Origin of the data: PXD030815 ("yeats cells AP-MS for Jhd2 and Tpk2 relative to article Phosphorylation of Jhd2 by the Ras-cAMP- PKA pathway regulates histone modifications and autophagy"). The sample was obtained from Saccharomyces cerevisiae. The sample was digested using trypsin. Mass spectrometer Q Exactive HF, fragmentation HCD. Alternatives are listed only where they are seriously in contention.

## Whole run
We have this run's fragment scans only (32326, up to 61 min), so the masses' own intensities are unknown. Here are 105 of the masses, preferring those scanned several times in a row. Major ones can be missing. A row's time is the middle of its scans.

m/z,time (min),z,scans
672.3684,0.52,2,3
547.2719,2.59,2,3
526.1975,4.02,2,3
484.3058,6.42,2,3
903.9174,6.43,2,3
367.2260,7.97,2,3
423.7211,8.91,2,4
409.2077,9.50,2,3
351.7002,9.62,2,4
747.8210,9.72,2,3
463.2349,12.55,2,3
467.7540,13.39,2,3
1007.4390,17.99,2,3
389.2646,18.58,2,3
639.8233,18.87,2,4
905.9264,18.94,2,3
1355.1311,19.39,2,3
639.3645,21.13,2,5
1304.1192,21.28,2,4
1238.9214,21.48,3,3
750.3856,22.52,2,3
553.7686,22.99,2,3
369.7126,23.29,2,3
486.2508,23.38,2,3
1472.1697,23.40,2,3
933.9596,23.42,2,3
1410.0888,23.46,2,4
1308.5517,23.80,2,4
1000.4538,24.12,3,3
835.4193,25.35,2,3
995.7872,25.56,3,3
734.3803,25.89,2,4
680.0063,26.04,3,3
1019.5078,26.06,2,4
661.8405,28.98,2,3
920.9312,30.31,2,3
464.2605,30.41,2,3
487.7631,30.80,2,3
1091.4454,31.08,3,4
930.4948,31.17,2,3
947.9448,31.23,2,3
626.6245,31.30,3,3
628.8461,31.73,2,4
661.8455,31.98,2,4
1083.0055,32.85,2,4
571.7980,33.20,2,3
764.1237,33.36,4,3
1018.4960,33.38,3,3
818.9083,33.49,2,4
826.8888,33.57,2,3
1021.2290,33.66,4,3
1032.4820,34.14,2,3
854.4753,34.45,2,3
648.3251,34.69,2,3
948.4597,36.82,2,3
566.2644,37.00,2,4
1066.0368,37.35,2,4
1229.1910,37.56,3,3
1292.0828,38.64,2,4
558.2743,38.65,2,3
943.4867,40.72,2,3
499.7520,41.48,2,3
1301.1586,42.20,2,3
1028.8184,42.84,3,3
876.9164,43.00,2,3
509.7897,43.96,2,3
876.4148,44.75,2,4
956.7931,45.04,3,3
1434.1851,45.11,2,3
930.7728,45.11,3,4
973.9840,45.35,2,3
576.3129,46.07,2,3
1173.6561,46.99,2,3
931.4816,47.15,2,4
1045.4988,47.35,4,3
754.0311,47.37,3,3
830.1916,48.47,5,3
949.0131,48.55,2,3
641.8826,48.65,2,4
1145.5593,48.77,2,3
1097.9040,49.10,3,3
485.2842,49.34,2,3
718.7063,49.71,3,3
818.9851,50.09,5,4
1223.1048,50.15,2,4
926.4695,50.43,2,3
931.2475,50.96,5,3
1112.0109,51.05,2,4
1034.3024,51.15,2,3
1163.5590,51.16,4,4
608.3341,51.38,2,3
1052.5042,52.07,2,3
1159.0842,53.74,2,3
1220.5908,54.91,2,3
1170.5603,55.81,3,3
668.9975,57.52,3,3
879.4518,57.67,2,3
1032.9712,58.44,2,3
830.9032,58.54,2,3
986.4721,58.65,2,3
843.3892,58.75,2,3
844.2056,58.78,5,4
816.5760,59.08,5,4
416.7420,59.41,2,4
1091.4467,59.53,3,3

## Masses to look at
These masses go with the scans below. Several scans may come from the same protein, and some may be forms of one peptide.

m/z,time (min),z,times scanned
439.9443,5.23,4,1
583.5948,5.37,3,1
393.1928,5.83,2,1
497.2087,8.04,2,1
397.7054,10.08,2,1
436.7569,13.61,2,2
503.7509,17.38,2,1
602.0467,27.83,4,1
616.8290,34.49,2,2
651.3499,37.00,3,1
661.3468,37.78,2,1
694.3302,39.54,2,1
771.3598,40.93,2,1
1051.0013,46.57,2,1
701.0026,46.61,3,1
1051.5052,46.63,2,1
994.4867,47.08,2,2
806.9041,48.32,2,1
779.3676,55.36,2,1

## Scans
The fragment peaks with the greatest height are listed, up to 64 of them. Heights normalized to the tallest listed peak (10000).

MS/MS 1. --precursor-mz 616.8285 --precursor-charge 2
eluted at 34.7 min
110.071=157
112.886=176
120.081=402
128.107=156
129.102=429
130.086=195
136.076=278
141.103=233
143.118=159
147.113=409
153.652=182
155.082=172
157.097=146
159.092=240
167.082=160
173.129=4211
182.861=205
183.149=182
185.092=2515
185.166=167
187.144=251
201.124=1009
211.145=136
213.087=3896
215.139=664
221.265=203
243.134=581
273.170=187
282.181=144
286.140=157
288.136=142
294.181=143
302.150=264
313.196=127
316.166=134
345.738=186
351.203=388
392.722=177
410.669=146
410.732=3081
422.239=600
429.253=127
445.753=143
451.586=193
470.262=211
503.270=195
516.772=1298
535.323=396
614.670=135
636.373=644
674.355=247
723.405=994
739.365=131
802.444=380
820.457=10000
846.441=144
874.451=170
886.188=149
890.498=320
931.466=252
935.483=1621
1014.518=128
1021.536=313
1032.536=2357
Peptide call: SLPDPSTLAGFK
ID confidence: 99%
Peak labels:
ion	m/z
y1 +K	147.11
y2 +F	294.18
y3 +G	351.20
y4 +A	422.24
y5 +L	535.32
y6 +T	636.37
y7 +S	723.41
y8 +P	820.46
y8^2	410.73
y9 +D	935.48
y10 +P	1032.54
y10^2	516.77
b2 +SL	201.12
y1-H2O	129.10
y1-NH3	130.09
y8-H2O	802.44
y10-H2O	1014.52
a2	173.13
internal-PS-CO	157.10
internal-PS-H2O	167.08
internal-LP-CO	183.15
internal-PS	185.09
internal-TL-CO	187.14
internal-LP	211.15
internal-PD	213.09
internal-TL	215.14
internal-PST	286.14
internal-PSTLA	470.26
Imm-F	120.08

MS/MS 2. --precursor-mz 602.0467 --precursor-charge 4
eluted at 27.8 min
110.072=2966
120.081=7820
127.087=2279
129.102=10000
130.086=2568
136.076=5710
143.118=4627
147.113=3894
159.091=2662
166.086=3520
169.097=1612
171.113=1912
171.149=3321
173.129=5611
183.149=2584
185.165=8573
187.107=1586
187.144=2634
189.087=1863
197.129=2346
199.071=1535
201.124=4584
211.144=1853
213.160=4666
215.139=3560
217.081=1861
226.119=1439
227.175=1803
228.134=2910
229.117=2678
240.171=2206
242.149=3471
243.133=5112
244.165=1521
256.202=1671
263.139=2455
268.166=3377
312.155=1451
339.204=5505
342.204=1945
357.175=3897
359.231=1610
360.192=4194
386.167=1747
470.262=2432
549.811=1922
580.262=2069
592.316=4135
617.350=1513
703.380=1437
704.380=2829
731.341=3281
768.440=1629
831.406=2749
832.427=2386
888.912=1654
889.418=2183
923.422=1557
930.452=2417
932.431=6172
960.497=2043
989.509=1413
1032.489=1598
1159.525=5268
Peptide call: VLESISDSLSSKPHNFEDC[+57.0215]IK
ID confidence: 90%
Peak labels:
ion	m/z
y1 +K	147.11
y9	1159.53
y9^2	580.26
y12^2 +SSK	731.34
y15^2 +DSL	888.91
y16^2 +S	932.43
y18^2 +SI	1032.49
b2 +VL	213.16
b3 +E	342.20
b8	831.41
y1-H2O	129.10
y1-NH3	130.09
y16-H2O^2	923.42
a2	185.17
Imm-H	110.07
Imm-F	120.08
y15^2 M+1	889.42

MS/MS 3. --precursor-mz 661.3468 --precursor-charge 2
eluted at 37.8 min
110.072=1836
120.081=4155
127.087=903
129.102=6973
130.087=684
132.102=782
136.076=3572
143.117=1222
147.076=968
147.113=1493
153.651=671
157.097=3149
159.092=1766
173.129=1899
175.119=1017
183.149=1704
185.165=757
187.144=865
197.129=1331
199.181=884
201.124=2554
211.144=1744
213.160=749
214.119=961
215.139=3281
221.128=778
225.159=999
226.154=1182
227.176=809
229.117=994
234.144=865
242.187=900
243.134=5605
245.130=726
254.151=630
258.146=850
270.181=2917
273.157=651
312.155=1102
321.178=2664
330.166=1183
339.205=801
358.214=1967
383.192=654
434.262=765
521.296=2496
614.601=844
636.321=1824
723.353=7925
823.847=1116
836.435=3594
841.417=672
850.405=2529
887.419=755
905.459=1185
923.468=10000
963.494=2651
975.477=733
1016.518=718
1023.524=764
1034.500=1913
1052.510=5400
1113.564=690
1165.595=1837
Peptide call: GVLESISDSLSSK
ID confidence: 99%
Peak labels:
ion	m/z
y1 +K	147.11
y2 +S	234.14
y3 +S	321.18
y4 +L	434.26
y5 +S	521.30
y6 +D	636.32
y7 +S	723.35
y8 +I	836.44
y9 +S	923.47
y10 +E	1052.51
y11 +L	1165.60
b2 +GV	157.10
b3 +L	270.18
y1-NH3	130.09
y9-H2O	905.46
y10-H2O	1034.50
a2	129.10
a3	242.19
internal-SI-CO	173.13
internal-VL-CO	185.17
internal-SI	201.12
internal-VL	213.16
internal-LE-CO	215.14
internal-LE	243.13
internal-LES-H2O	312.16
internal-LES	330.17

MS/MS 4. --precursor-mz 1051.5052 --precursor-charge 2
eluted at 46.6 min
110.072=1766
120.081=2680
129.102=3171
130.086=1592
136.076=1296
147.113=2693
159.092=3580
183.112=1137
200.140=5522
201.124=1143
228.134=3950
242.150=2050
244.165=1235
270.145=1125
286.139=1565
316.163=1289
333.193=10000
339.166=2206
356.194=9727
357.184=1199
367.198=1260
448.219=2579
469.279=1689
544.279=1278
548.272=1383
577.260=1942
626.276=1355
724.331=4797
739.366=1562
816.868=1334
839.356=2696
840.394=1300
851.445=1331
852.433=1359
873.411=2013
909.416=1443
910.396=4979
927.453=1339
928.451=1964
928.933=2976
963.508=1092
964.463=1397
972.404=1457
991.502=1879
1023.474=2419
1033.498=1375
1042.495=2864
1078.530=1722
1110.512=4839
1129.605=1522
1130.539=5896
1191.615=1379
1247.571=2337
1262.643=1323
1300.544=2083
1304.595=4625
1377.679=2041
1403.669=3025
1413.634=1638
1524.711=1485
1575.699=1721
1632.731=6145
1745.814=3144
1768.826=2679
Peptide call: NLQLGGDVGHSIADFEDWK isolated at M+1
ID confidence: 99%
Peak labels:
ion	m/z
y1 +K	147.11
y2 +W	333.19
y3 +D	448.22
y4 +E	577.26
y5 +F	724.33
y6 +D	839.36
y7 +A	910.40
y8 +I	1023.47
y9 +S	1110.51
y10 +H	1247.57
y11 +G	1304.60
y12 +V	1403.67
y14 +GD	1575.70
y15 +G	1632.73
y15^2	816.87
y16 +L	1745.81
y16^2	873.41
b2 +NL	228.13
b3 +Q	356.19
b4 +L	469.28
b10	991.50
b11 +S	1078.53
b12 +I	1191.62
b13 +A	1262.64
b14 +D	1377.68
b17 +FED	1768.83
y1-H2O	129.10
y1-NH3	130.09
y2-NH3	316.16
y17-NH3^2	928.93
b3-NH3	339.17
a2	200.14
a10	963.51
prec-NH3^2	1042.50
internal-SI-H2O	183.11
internal-SI	201.12
internal-LQ	242.15
Imm-H	110.07
Imm-F	120.08
Imm-W	159.09

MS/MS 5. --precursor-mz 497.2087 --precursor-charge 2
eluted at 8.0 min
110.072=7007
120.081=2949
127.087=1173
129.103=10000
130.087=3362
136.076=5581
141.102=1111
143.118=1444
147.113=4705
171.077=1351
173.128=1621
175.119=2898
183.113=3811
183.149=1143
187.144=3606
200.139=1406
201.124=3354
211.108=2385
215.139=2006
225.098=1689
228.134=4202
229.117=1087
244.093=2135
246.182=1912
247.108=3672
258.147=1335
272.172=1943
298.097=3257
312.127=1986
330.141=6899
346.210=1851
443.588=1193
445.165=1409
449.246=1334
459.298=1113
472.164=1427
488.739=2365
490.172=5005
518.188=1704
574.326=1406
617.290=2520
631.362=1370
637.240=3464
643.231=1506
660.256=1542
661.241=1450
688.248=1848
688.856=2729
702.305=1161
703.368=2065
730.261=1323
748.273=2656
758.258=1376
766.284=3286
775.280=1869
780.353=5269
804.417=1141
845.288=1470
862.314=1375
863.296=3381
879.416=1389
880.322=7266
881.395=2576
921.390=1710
Peptide call: INEFC[+57.0215]HSS
ID confidence: 99%
Peak labels:
ion	m/z
y3 +HSS	330.14
y4 +C[+57.0215]	490.17
y5 +F	637.24
y6 +E	766.28
y7 +N	880.32
b2 +IN	228.13
y3-H2O	312.13
y4-H2O	472.16
y6-H2O	748.27
y7-H2O	862.31
y7-NH3	863.30
b2-NH3	211.11
a2	200.14
internal-FC[+57.0215]H	445.17
Imm-H	110.07
Imm-F	120.08

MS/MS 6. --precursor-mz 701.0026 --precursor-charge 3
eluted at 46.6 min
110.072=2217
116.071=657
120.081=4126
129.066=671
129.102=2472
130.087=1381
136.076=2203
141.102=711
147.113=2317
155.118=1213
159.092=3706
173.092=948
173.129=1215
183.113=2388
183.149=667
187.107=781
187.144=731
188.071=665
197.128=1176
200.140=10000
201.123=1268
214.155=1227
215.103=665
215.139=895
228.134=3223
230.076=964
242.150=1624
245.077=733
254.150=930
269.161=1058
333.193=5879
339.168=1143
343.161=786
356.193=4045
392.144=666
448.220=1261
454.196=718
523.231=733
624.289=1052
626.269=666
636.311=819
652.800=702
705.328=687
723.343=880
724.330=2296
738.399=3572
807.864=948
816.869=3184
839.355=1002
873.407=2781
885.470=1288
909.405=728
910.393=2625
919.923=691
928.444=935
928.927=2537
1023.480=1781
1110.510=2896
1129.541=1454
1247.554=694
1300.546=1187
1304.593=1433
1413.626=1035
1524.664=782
Peptide call: NLQLGGDVGHSIADFEDWK
ID confidence: 99%
Peak labels:
ion	m/z
y1 +K	147.11
y2 +W	333.19
y3 +D	448.22
y5 +FE	724.33
y6 +D	839.36
y7 +A	910.39
y8 +I	1023.48
y9 +S	1110.51
y10^2 +H	624.29
y11 +G	1304.59
y11^2	652.80
y15^2	816.87
y16^2 +L	873.41
b2 +NL	228.13
b3 +Q	356.19
y1-H2O	129.10
y1-NH3	130.09
y15-H2O^2	807.86
y17-NH3^2	928.93
b3-NH3	339.17
a2	200.14
internal-SI-CO	173.13
internal-SI-H2O	183.11
internal-DV-CO	187.11
internal-SI	201.12
internal-LQ-CO	214.16
internal-DV	215.10
internal-GGD	230.08
internal-LQ	242.15
internal-ED	245.08
internal-LGGD	343.16
internal-DFE	392.14
Imm-H	110.07
Imm-F	120.08
Imm-W	159.09

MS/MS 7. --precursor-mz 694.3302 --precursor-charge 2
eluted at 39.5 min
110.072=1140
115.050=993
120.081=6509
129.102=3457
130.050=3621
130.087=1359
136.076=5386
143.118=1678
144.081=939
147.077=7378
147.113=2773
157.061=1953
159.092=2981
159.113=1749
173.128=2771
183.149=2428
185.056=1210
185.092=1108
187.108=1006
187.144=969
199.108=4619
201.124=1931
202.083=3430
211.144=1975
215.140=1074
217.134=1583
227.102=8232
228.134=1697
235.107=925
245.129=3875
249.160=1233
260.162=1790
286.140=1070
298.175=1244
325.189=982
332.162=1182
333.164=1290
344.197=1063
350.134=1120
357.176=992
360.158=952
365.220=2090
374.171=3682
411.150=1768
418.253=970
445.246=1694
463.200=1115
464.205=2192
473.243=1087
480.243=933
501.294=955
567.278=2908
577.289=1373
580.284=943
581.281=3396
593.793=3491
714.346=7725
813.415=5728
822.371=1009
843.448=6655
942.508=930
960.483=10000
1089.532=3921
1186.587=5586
Peptide call: SNPEFVFSDFAK
ID confidence: 99%
Peak labels:
ion	m/z
y1 +K	147.11
y3 +FA	365.22
y4 +D	480.24
y5 +S	567.28
y6 +F	714.35
y7 +V	813.42
y8 +F	960.48
y9 +E	1089.53
y10 +P	1186.59
y10^2	593.79
b2 +SN	202.08
y1-H2O	129.10
y1-NH3	130.09
y2-NH3	201.12
b2-NH3	185.06
b4-NH3	411.15
internal-FSD	350.13
internal-PEF	374.17
internal-PEFV	473.24
Imm-F	120.08

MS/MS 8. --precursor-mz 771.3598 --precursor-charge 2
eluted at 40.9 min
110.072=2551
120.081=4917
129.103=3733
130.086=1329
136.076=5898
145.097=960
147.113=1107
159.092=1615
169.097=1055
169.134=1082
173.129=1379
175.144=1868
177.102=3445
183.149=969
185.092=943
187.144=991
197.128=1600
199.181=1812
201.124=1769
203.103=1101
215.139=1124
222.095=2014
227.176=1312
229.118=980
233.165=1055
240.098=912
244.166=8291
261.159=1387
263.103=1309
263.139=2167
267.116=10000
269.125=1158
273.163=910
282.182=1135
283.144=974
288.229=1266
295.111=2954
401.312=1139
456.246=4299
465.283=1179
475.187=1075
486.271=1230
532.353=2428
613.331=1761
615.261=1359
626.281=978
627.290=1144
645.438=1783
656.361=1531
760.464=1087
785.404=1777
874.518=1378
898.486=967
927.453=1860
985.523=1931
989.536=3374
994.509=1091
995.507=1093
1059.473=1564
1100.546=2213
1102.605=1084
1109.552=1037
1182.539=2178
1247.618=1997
Peptide call: MYFDSLESLPDPK
ID confidence: 99%
Peak labels:
ion	m/z
y1 +K	147.11
y2 +P	244.17
y4 +PD	456.25
y6 +SL	656.36
y7 +E	785.40
y8 +L	898.49
y9 +S	985.52
y10 +D	1100.55
y11 +F	1247.62
b2 +MY	295.11
y1-H2O	129.10
y1-NH3	130.09
a2	267.12
Imm-F	120.08
Imm-Y	136.08

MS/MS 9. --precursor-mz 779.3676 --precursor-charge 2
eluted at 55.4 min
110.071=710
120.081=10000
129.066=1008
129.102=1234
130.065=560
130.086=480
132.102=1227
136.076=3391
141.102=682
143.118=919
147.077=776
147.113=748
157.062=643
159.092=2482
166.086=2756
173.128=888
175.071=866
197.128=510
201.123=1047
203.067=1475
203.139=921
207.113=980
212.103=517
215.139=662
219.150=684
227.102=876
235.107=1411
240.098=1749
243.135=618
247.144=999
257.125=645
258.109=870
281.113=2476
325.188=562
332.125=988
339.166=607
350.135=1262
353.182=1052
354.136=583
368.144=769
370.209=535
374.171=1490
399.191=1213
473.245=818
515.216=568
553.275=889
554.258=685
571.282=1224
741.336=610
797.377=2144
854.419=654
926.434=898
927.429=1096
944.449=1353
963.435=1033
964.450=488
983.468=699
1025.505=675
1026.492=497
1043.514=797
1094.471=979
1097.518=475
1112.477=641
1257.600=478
Peptide call: QQLSNPEFVFSDF
ID confidence: 99%
Peak labels:
ion	m/z
y1 +F	166.09
y2 +D	281.11
y3 +S	368.14
y4 +F	515.22
b2 +QQ	257.13
b3 +L	370.21
b5 +SN	571.28
b7 +PE	797.38
b8 +F	944.45
b9 +V	1043.51
y3-H2O	350.14
b2-NH3	240.10
b3-NH3	353.18
b5-H2O	553.28
b5-NH3	554.26
b8-H2O	926.43
b8-NH3	927.43
b9-H2O	1025.51
b9-NH3	1026.49
internal-LS-CO	173.13
internal-SD-CO	175.07
internal-LS	201.12
internal-SD	203.07
internal-FS-CO	207.11
internal-NP	212.10
internal-FV-CO	219.15
internal-PE	227.10
internal-FS	235.11
internal-FV	247.14
internal-PEF	374.17
Imm-F	120.08

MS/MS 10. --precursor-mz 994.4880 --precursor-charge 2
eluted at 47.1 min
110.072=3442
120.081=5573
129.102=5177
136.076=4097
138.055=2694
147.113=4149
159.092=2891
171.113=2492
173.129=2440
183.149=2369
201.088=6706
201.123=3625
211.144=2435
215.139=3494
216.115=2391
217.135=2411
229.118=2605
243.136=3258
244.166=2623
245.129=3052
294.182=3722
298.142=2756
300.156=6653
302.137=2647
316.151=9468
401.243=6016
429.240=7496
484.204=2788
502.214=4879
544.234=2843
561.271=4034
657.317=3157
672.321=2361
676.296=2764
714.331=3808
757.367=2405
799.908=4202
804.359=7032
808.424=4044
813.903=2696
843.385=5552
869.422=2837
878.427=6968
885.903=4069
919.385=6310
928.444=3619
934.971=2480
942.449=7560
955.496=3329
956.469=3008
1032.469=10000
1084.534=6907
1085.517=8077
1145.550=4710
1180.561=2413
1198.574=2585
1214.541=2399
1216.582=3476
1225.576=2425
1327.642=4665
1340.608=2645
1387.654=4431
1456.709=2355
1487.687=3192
Peptide call: LSDLIEHFEKDEGLEIT
ID confidence: 90%
Peak labels:
ion	m/z
y10	1180.56
b2 +LS	201.12
b3 +D	316.15
b4 +L	429.24
b7 +IEH	808.42
b8 +F	955.50
b9 +E	1084.53
b11 +KD	1327.64
b12 +E	1456.71
b13^2 +G	757.37
b14^2 +L	813.90
b15^2 +E	878.43
b16^2 +I	934.97
y2-H2O	215.14
b3-H2O	298.14
b15-H2O^2	869.42
a2	173.13
a4	401.24
internal-EGL	300.16
internal-EKDE	502.21
Imm-H	110.07
Imm-F	120.08

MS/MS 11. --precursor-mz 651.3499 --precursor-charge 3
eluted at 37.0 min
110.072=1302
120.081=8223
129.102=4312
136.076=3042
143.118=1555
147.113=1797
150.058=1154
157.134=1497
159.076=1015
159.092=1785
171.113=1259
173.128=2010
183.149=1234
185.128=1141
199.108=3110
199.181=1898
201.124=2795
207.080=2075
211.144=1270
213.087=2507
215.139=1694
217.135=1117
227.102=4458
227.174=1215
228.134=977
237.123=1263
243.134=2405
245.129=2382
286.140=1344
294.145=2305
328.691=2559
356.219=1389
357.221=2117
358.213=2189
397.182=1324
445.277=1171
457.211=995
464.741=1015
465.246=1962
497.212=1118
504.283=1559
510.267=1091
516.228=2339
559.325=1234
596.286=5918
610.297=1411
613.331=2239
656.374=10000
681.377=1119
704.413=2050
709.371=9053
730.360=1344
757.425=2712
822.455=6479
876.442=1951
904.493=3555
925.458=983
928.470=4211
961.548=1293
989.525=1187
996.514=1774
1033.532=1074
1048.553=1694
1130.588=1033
Peptide call: VIDHMIIPEFTPNANLK
ID confidence: 99%
Peak labels:
ion	m/z
y1 +K	147.11
y4 +ANL	445.28
y5 +N	559.33
y6 +P	656.37
y6^2	328.69
y7 +T	757.43
y8 +F	904.49
y9 +E	1033.53
y10 +P	1130.59
b4	465.25
b5 +M	596.29
b6 +I	709.37
b7 +I	822.46
b9 +PE	1048.55
y1-H2O	129.10
y11-H2O^2	613.33
a6	681.38
internal-TP-CO	171.11
internal-IP-CO	183.15
internal-TP	199.11
internal-II-CO	199.18
internal-IP	211.14
internal-PE	227.10
internal-II	227.17
internal-NL	228.13
internal-PNAN	397.18
internal-PNANL	510.27
Imm-H	110.07
Imm-F	120.08

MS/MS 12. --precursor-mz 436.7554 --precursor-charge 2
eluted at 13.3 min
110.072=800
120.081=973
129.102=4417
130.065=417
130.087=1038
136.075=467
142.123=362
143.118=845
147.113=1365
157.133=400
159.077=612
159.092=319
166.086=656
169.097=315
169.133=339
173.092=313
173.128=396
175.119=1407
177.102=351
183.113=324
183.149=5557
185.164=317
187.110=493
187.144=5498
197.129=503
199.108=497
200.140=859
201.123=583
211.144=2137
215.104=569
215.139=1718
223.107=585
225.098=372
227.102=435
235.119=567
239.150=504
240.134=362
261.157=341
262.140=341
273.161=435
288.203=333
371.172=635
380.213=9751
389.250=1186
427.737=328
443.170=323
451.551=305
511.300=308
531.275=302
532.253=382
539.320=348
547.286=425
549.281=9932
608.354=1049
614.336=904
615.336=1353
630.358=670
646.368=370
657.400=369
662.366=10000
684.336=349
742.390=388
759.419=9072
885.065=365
Peptide call: IPLC[+57.0215]TLR
ID confidence: 99%
Peak labels:
ion	m/z
y1 +R	175.12
y2 +L	288.20
y3 +T	389.25
y4 +C[+57.0215]	549.28
y5 +L	662.37
y6 +P	759.42
y6^2	380.21
b2 +IP	211.14
y4-H2O	531.28
y4-NH3	532.25
y6-NH3	742.39
a2	183.15
internal-TL-CO	187.14
internal-TL-H2O	197.13
internal-TL	215.14
internal-PLC[+57.0215]	371.17

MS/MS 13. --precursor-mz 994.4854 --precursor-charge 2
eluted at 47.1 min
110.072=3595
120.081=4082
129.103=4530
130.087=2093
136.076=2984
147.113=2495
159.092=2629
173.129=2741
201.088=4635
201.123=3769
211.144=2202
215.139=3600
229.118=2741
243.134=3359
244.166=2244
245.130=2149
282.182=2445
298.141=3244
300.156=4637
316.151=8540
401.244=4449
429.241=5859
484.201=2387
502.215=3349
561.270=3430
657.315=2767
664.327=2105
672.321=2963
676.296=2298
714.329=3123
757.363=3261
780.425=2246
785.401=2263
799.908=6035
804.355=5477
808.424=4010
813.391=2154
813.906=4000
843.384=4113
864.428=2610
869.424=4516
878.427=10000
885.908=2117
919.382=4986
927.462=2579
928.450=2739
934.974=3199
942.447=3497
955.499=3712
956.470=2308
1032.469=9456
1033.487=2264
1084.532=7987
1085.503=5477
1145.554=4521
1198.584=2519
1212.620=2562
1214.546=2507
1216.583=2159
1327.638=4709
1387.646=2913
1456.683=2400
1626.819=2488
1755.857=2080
The same precursor as scan 10 and at about the same time. Recurring here: that scan's b8, b9, b11, b12, b13^2, b14^2, b15^2 and b16^2.
Peptide call: LSDLIEHFEKDEGLEIT
ID confidence: 90%
Peak labels:
ion	m/z
y9	1033.49
b2 +LS	201.12
b3 +D	316.15
b4 +L	429.24
b7 +IEH	808.42
b8 +F	955.50
b9 +E	1084.53
b10 +K	1212.62
b11 +D	1327.64
b11^2	664.33
b12 +E	1456.68
b13^2 +G	757.36
b14 +L	1626.82
b14^2	813.91
b15 +E	1755.86
b15^2	878.43
b16^2 +I	934.97
y2-H2O	215.14
y15-NH3^2	885.91
b3-H2O	298.14
b15-H2O^2	869.42
a2	173.13
a7	780.43
internal-DL	229.12
internal-IE	243.13
internal-EGL	300.16
internal-EKDE	502.22
Imm-H	110.07
Imm-F	120.08

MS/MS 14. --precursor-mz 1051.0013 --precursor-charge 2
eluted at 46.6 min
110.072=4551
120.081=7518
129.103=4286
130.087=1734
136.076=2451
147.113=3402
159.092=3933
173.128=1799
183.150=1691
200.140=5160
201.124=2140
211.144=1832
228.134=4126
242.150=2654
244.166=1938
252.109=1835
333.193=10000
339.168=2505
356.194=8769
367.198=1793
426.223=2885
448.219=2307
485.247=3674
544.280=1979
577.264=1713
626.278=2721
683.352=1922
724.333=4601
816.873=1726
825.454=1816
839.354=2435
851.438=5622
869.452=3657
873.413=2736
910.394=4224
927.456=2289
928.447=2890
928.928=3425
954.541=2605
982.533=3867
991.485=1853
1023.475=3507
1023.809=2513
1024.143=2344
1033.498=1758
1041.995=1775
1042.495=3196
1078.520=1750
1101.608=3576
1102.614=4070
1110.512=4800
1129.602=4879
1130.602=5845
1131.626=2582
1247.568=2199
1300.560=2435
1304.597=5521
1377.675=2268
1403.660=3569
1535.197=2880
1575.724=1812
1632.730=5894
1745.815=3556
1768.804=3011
The same neutral mass as scan 6, at another charge and at about the same time. Shared peaks include scan 6's y5, y6, y7, y8, y9, y11, y15^2 and y16^2.
Peptide call: NLQLGGDVGHSIADFEDWK
ID confidence: 99%
Peak labels:
ion	m/z
y1 +K	147.11
y2 +W	333.19
y3 +D	448.22
y4 +E	577.26
y5 +F	724.33
y6 +D	839.35
y7 +A	910.39
y8 +I	1023.48
y9 +S	1110.51
y10 +H	1247.57
y11 +G	1304.60
y12 +V	1403.66
y14 +GD	1575.72
y15 +G	1632.73
y15^2	816.87
y16 +L	1745.82
y16^2	873.41
b2 +NL	228.13
b3 +Q	356.19
b10	991.49
b11 +S	1078.52
b14 +IAD	1377.68
b17 +FED	1768.80
y1-H2O	129.10
y1-NH3	130.09
y17-H2O^2	928.45
y17-NH3^2	928.93
b3-NH3	339.17
a2	200.14
prec-H2O^2	1042.00
prec-NH3^2	1042.50
internal-SI-CO	173.13
internal-SI	201.12
internal-LQ	242.15
Imm-H	110.07
Imm-F	120.08
Imm-W	159.09

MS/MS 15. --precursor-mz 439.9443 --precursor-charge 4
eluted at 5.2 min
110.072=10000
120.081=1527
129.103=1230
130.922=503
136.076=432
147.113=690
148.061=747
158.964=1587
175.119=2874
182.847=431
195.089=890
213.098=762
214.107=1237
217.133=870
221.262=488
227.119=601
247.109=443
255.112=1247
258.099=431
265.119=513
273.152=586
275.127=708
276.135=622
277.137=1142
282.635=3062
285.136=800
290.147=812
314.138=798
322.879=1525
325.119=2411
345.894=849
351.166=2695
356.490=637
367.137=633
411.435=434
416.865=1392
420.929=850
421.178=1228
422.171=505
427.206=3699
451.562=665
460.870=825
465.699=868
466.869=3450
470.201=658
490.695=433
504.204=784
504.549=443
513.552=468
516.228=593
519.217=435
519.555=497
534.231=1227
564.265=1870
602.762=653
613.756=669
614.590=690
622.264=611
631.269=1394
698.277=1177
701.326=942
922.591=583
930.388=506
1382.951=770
Peptide call: NPFHGHHNDHHHDR
ID confidence: 99%
Peak labels:
ion	m/z
y1 +R	175.12
y2 +D	290.15
y3 +H	427.21
y3^2	214.11
y4 +H	564.27
y4^2	282.64
y5 +H	701.33
y5^2	351.17
y7 +ND	930.39
y7^2	465.70
y8^2 +H	534.23
y8^3	356.49
y9^2 +H	602.76
y10^2 +G	631.27
y10^3	421.18
y11^3 +H	466.87
y13^4 +PF	411.44
y10-H2O^2	622.26
internal-HG	195.09
internal-HH	275.13
internal-FH	285.14
internal-HND	367.14
Imm-H	110.07
Imm-F	120.08

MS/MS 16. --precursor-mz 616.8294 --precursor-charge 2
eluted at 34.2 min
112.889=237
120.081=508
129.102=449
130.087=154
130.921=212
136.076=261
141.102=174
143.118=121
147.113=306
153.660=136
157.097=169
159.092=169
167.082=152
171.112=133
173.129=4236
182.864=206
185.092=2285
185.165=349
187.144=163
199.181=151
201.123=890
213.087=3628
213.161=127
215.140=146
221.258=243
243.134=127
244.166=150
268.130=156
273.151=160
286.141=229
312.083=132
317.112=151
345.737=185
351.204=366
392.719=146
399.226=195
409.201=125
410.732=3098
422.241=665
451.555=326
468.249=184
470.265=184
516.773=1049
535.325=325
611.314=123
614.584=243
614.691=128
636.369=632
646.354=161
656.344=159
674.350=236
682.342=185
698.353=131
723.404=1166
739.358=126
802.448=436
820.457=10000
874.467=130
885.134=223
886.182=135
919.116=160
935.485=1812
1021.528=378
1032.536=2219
The same precursor as scan 1. The peaks in common include scan 1's y5, y6, y7, y8, y8^2, y9, y10 and y10^2.
Peptide call: SLPDPSTLAGFK
ID confidence: 99%
Peak labels:
ion	m/z
y1 +K	147.11
y3 +GF	351.20
y4 +A	422.24
y5 +L	535.33
y6 +T	636.37
y7 +S	723.40
y8 +P	820.46
y8^2	410.73
y9 +D	935.49
y9^2	468.25
y10 +P	1032.54
y10^2	516.77
b2 +SL	201.12
y1-H2O	129.10
y1-NH3	130.09
y8-H2O	802.45
a2	173.13
internal-PS-CO	157.10
internal-PS-H2O	167.08
internal-PS	185.09
internal-TL-CO	187.14
internal-PD	213.09
internal-TL	215.14
internal-PST-H2O	268.13
internal-PST	286.14
internal-PSTL	399.23
internal-PSTLA	470.27
Imm-F	120.08

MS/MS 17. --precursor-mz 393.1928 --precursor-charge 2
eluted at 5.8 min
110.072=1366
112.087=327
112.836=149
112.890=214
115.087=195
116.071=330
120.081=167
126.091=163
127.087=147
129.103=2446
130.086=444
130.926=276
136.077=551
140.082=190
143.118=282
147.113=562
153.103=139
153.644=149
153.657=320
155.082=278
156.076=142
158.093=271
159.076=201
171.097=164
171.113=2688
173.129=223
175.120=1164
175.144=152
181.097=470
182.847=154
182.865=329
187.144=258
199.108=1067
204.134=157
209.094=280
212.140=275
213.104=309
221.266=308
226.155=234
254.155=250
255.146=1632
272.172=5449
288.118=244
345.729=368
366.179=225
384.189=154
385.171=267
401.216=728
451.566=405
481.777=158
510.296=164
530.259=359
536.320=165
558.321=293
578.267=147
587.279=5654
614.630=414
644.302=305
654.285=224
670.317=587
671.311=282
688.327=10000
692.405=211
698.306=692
Peptide call: PTGEEPR
ID confidence: 99%
Peak labels:
ion	m/z
y1 +R	175.12
y2 +P	272.17
y3 +E	401.22
y4 +E	530.26
y5 +G	587.28
y6 +T	688.33
b2 +PT	199.11
b4 +GE	385.17
y1-NH3	158.09
y2-NH3	255.15
y6-H2O	670.32
b2-H2O	181.10
a2	171.11
prec-H2O^2	384.19
internal-TG	159.08
internal-TGE	288.12
Imm-R-NH3	112.09

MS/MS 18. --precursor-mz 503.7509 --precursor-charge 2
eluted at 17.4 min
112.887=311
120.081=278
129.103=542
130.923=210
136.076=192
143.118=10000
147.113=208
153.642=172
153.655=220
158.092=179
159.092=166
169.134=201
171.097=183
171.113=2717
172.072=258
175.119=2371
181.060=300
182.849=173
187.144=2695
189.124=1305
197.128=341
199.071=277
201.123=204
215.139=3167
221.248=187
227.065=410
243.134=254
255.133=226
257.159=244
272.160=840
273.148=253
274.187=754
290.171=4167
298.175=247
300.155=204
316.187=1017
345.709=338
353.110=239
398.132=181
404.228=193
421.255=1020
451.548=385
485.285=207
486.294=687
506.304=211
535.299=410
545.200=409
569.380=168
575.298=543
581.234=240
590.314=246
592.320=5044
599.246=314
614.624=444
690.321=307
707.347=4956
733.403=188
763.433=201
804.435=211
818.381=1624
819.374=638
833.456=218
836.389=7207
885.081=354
Peptide call: GLEDGNFVR
ID confidence: 99%
Peak labels:
ion	m/z
y1 +R	175.12
y2 +V	274.19
y3 +F	421.26
y4 +N	535.30
y5 +G	592.32
y6 +D	707.35
y7 +E	836.39
b2 +GL	171.11
b3 +E	300.16
y1-NH3	158.09
y2-NH3	257.16
y3-NH3	404.23
y5-NH3	575.30
y6-NH3	690.32
y7-H2O	818.38
a2	143.12
a3	272.16
internal-GN	172.07
internal-LE-CO	215.14
internal-LE	243.13
Imm-F	120.08

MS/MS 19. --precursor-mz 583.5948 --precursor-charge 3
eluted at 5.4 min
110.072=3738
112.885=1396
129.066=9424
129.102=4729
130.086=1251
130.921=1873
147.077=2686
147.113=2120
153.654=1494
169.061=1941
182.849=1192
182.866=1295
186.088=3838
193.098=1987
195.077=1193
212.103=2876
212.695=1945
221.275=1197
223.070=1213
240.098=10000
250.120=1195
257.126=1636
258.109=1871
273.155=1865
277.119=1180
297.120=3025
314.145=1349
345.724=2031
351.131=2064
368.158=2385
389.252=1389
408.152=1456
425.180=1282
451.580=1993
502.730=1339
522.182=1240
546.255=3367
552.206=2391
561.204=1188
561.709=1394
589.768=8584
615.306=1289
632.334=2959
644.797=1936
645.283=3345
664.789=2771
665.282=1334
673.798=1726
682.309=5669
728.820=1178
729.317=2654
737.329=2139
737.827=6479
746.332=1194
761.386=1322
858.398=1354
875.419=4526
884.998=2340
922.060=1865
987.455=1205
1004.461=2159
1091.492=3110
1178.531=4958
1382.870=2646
Peptide call: EQQGQSSENENENKK
ID confidence: 99%
Peak labels:
ion	m/z
y1 +K	147.11
y3 +NK	389.25
y5 +NE	632.33
y6 +E	761.39
y7 +N	875.42
y8 +E	1004.46
y8^2	502.73
y9 +S	1091.49
y9^2	546.26
y10 +S	1178.53
y10^2	589.77
y12^2 +GQ	682.31
y13^2 +Q	746.33
b2 +EQ	258.11
y1-H2O	129.10
y1-NH3	130.09
y5-NH3	615.31
y7-NH3	858.40
y8-NH3	987.46
y11-H2O^2	644.80
y11-NH3^2	645.28
y12-NH3^2	673.80
y13-H2O^2	737.33
y13-NH3^2	737.83
b2-H2O	240.10
b3-H2O	368.16
b4-H2O	425.18
internal-QG	186.09
internal-QQ	257.13
internal-QQG	314.15

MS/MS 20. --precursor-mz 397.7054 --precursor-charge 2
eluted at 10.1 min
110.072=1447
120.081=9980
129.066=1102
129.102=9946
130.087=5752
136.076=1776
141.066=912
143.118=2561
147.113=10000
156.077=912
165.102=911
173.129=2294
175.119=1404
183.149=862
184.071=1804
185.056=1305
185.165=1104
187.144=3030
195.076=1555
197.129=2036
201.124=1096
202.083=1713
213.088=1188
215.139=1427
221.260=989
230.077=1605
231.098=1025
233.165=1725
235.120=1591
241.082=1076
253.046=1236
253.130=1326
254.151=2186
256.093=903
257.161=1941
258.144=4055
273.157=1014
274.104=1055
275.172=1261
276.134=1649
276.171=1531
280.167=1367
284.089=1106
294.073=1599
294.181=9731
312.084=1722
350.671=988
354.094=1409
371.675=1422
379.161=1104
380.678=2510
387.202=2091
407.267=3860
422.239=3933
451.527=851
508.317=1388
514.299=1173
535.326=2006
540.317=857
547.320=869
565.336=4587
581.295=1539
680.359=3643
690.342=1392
Peptide call: NDGTLFK
ID confidence: 99%
Peak labels:
ion	m/z
y1 +K	147.11
y2 +F	294.18
y3 +L	407.27
y4 +T	508.32
y5 +G	565.34
y6 +D	680.36
b2 +ND	230.08
y1-H2O	129.10
y1-NH3	130.09
y2-H2O	276.17
y5-H2O	547.32
a2	202.08
internal-DGT-H2O	256.09
internal-DGT	274.10
Imm-F	120.08

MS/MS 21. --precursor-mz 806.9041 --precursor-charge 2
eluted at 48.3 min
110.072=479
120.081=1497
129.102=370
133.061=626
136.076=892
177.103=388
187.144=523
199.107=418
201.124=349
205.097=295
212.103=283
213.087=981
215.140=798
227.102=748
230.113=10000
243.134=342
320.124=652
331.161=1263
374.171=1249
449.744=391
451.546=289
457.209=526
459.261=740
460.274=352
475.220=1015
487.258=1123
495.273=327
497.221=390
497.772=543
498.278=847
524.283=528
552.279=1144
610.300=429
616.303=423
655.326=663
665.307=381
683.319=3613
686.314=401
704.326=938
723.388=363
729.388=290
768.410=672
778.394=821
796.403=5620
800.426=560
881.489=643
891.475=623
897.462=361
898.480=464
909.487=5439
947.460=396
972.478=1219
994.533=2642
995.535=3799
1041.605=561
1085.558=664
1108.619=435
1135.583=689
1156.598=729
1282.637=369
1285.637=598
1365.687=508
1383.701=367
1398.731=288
Peptide call: SVIDHMIIPEFTPN
ID confidence: 99%
Peak labels:
ion	m/z
y1 +N	133.06
y2 +P	230.11
y3 +T	331.16
y6 +PEF	704.33
b5	552.28
b6 +M	683.32
b7 +I	796.40
b8 +I	909.49
b10 +PE	1135.58
b12 +FT	1383.70
y2-H2O	212.10
y2-NH3	213.09
y6-H2O	686.31
b6-H2O	665.31
b7-H2O	778.39
b8-H2O	891.48
b12-H2O	1365.69
a5	524.28
a6	655.33
a7	768.41
a8	881.49
internal-TP	199.11
internal-PE	227.10
internal-PEF	374.17
internal-PEFT	475.22
internal-IPEF	487.26
internal-HMII	495.27
internal-IDHM	497.22
Imm-H	110.07
Imm-F	120.08

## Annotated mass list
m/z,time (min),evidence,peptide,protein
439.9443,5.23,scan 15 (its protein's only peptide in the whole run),NPFHGHHNDHHHDR,HRK1 (rests on one peptide)
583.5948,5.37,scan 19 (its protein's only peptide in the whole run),EQQGQSSENENENKK,TRM82 (rests on one peptide)
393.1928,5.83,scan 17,PTGEEPR,UBA1
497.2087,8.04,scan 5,INEFC[+57.0215]HSS,UBA1
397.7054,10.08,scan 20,NDGTLFK,UBA1
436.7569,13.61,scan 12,IPLC[+57.0215]TLR,UBA1
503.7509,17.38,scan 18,GLEDGNFVR,UBA1
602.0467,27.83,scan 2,VLESISDSLSSKPHNFEDC[+57.0215]IK,UBA1
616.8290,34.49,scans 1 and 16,SLPDPSTLAGFK,UBA1
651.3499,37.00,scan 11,VIDHMIIPEFTPNANLK,UBA1
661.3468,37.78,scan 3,GVLESISDSLSSK,UBA1
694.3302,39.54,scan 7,SNPEFVFSDFAK,UBA1
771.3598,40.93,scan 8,MYFDSLESLPDPK,UBA1
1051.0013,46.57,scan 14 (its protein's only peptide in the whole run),NLQLGGDVGHSIADFEDWK,EAP1 (rests on one peptide)
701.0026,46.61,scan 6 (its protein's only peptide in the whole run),NLQLGGDVGHSIADFEDWK,EAP1 (rests on one peptide)
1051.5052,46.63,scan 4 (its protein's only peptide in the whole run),NLQLGGDVGHSIADFEDWK isolated at M+1,EAP1 (rests on one peptide)
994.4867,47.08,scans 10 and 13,LSDLIEHFEKDEGLEIT,UBA1
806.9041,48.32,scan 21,SVIDHMIIPEFTPN,UBA1
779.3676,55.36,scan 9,QQLSNPEFVFSDF,UBA1

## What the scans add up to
- Scans 1, 2, 3, 5, 7, 8, 9, 10, 11, 12, 13, 16, 17, 18, 20 and 21: 14 peptides of Ubiquitin-activating enzyme E1 1 (UBA1, P22515). These scans cover residues 140-147, 176-182, 204-212, 223-229, 271-285, 389-401, 597-603, 653-674, 760-777, 804-815 and 939-955 of its 1024 residues.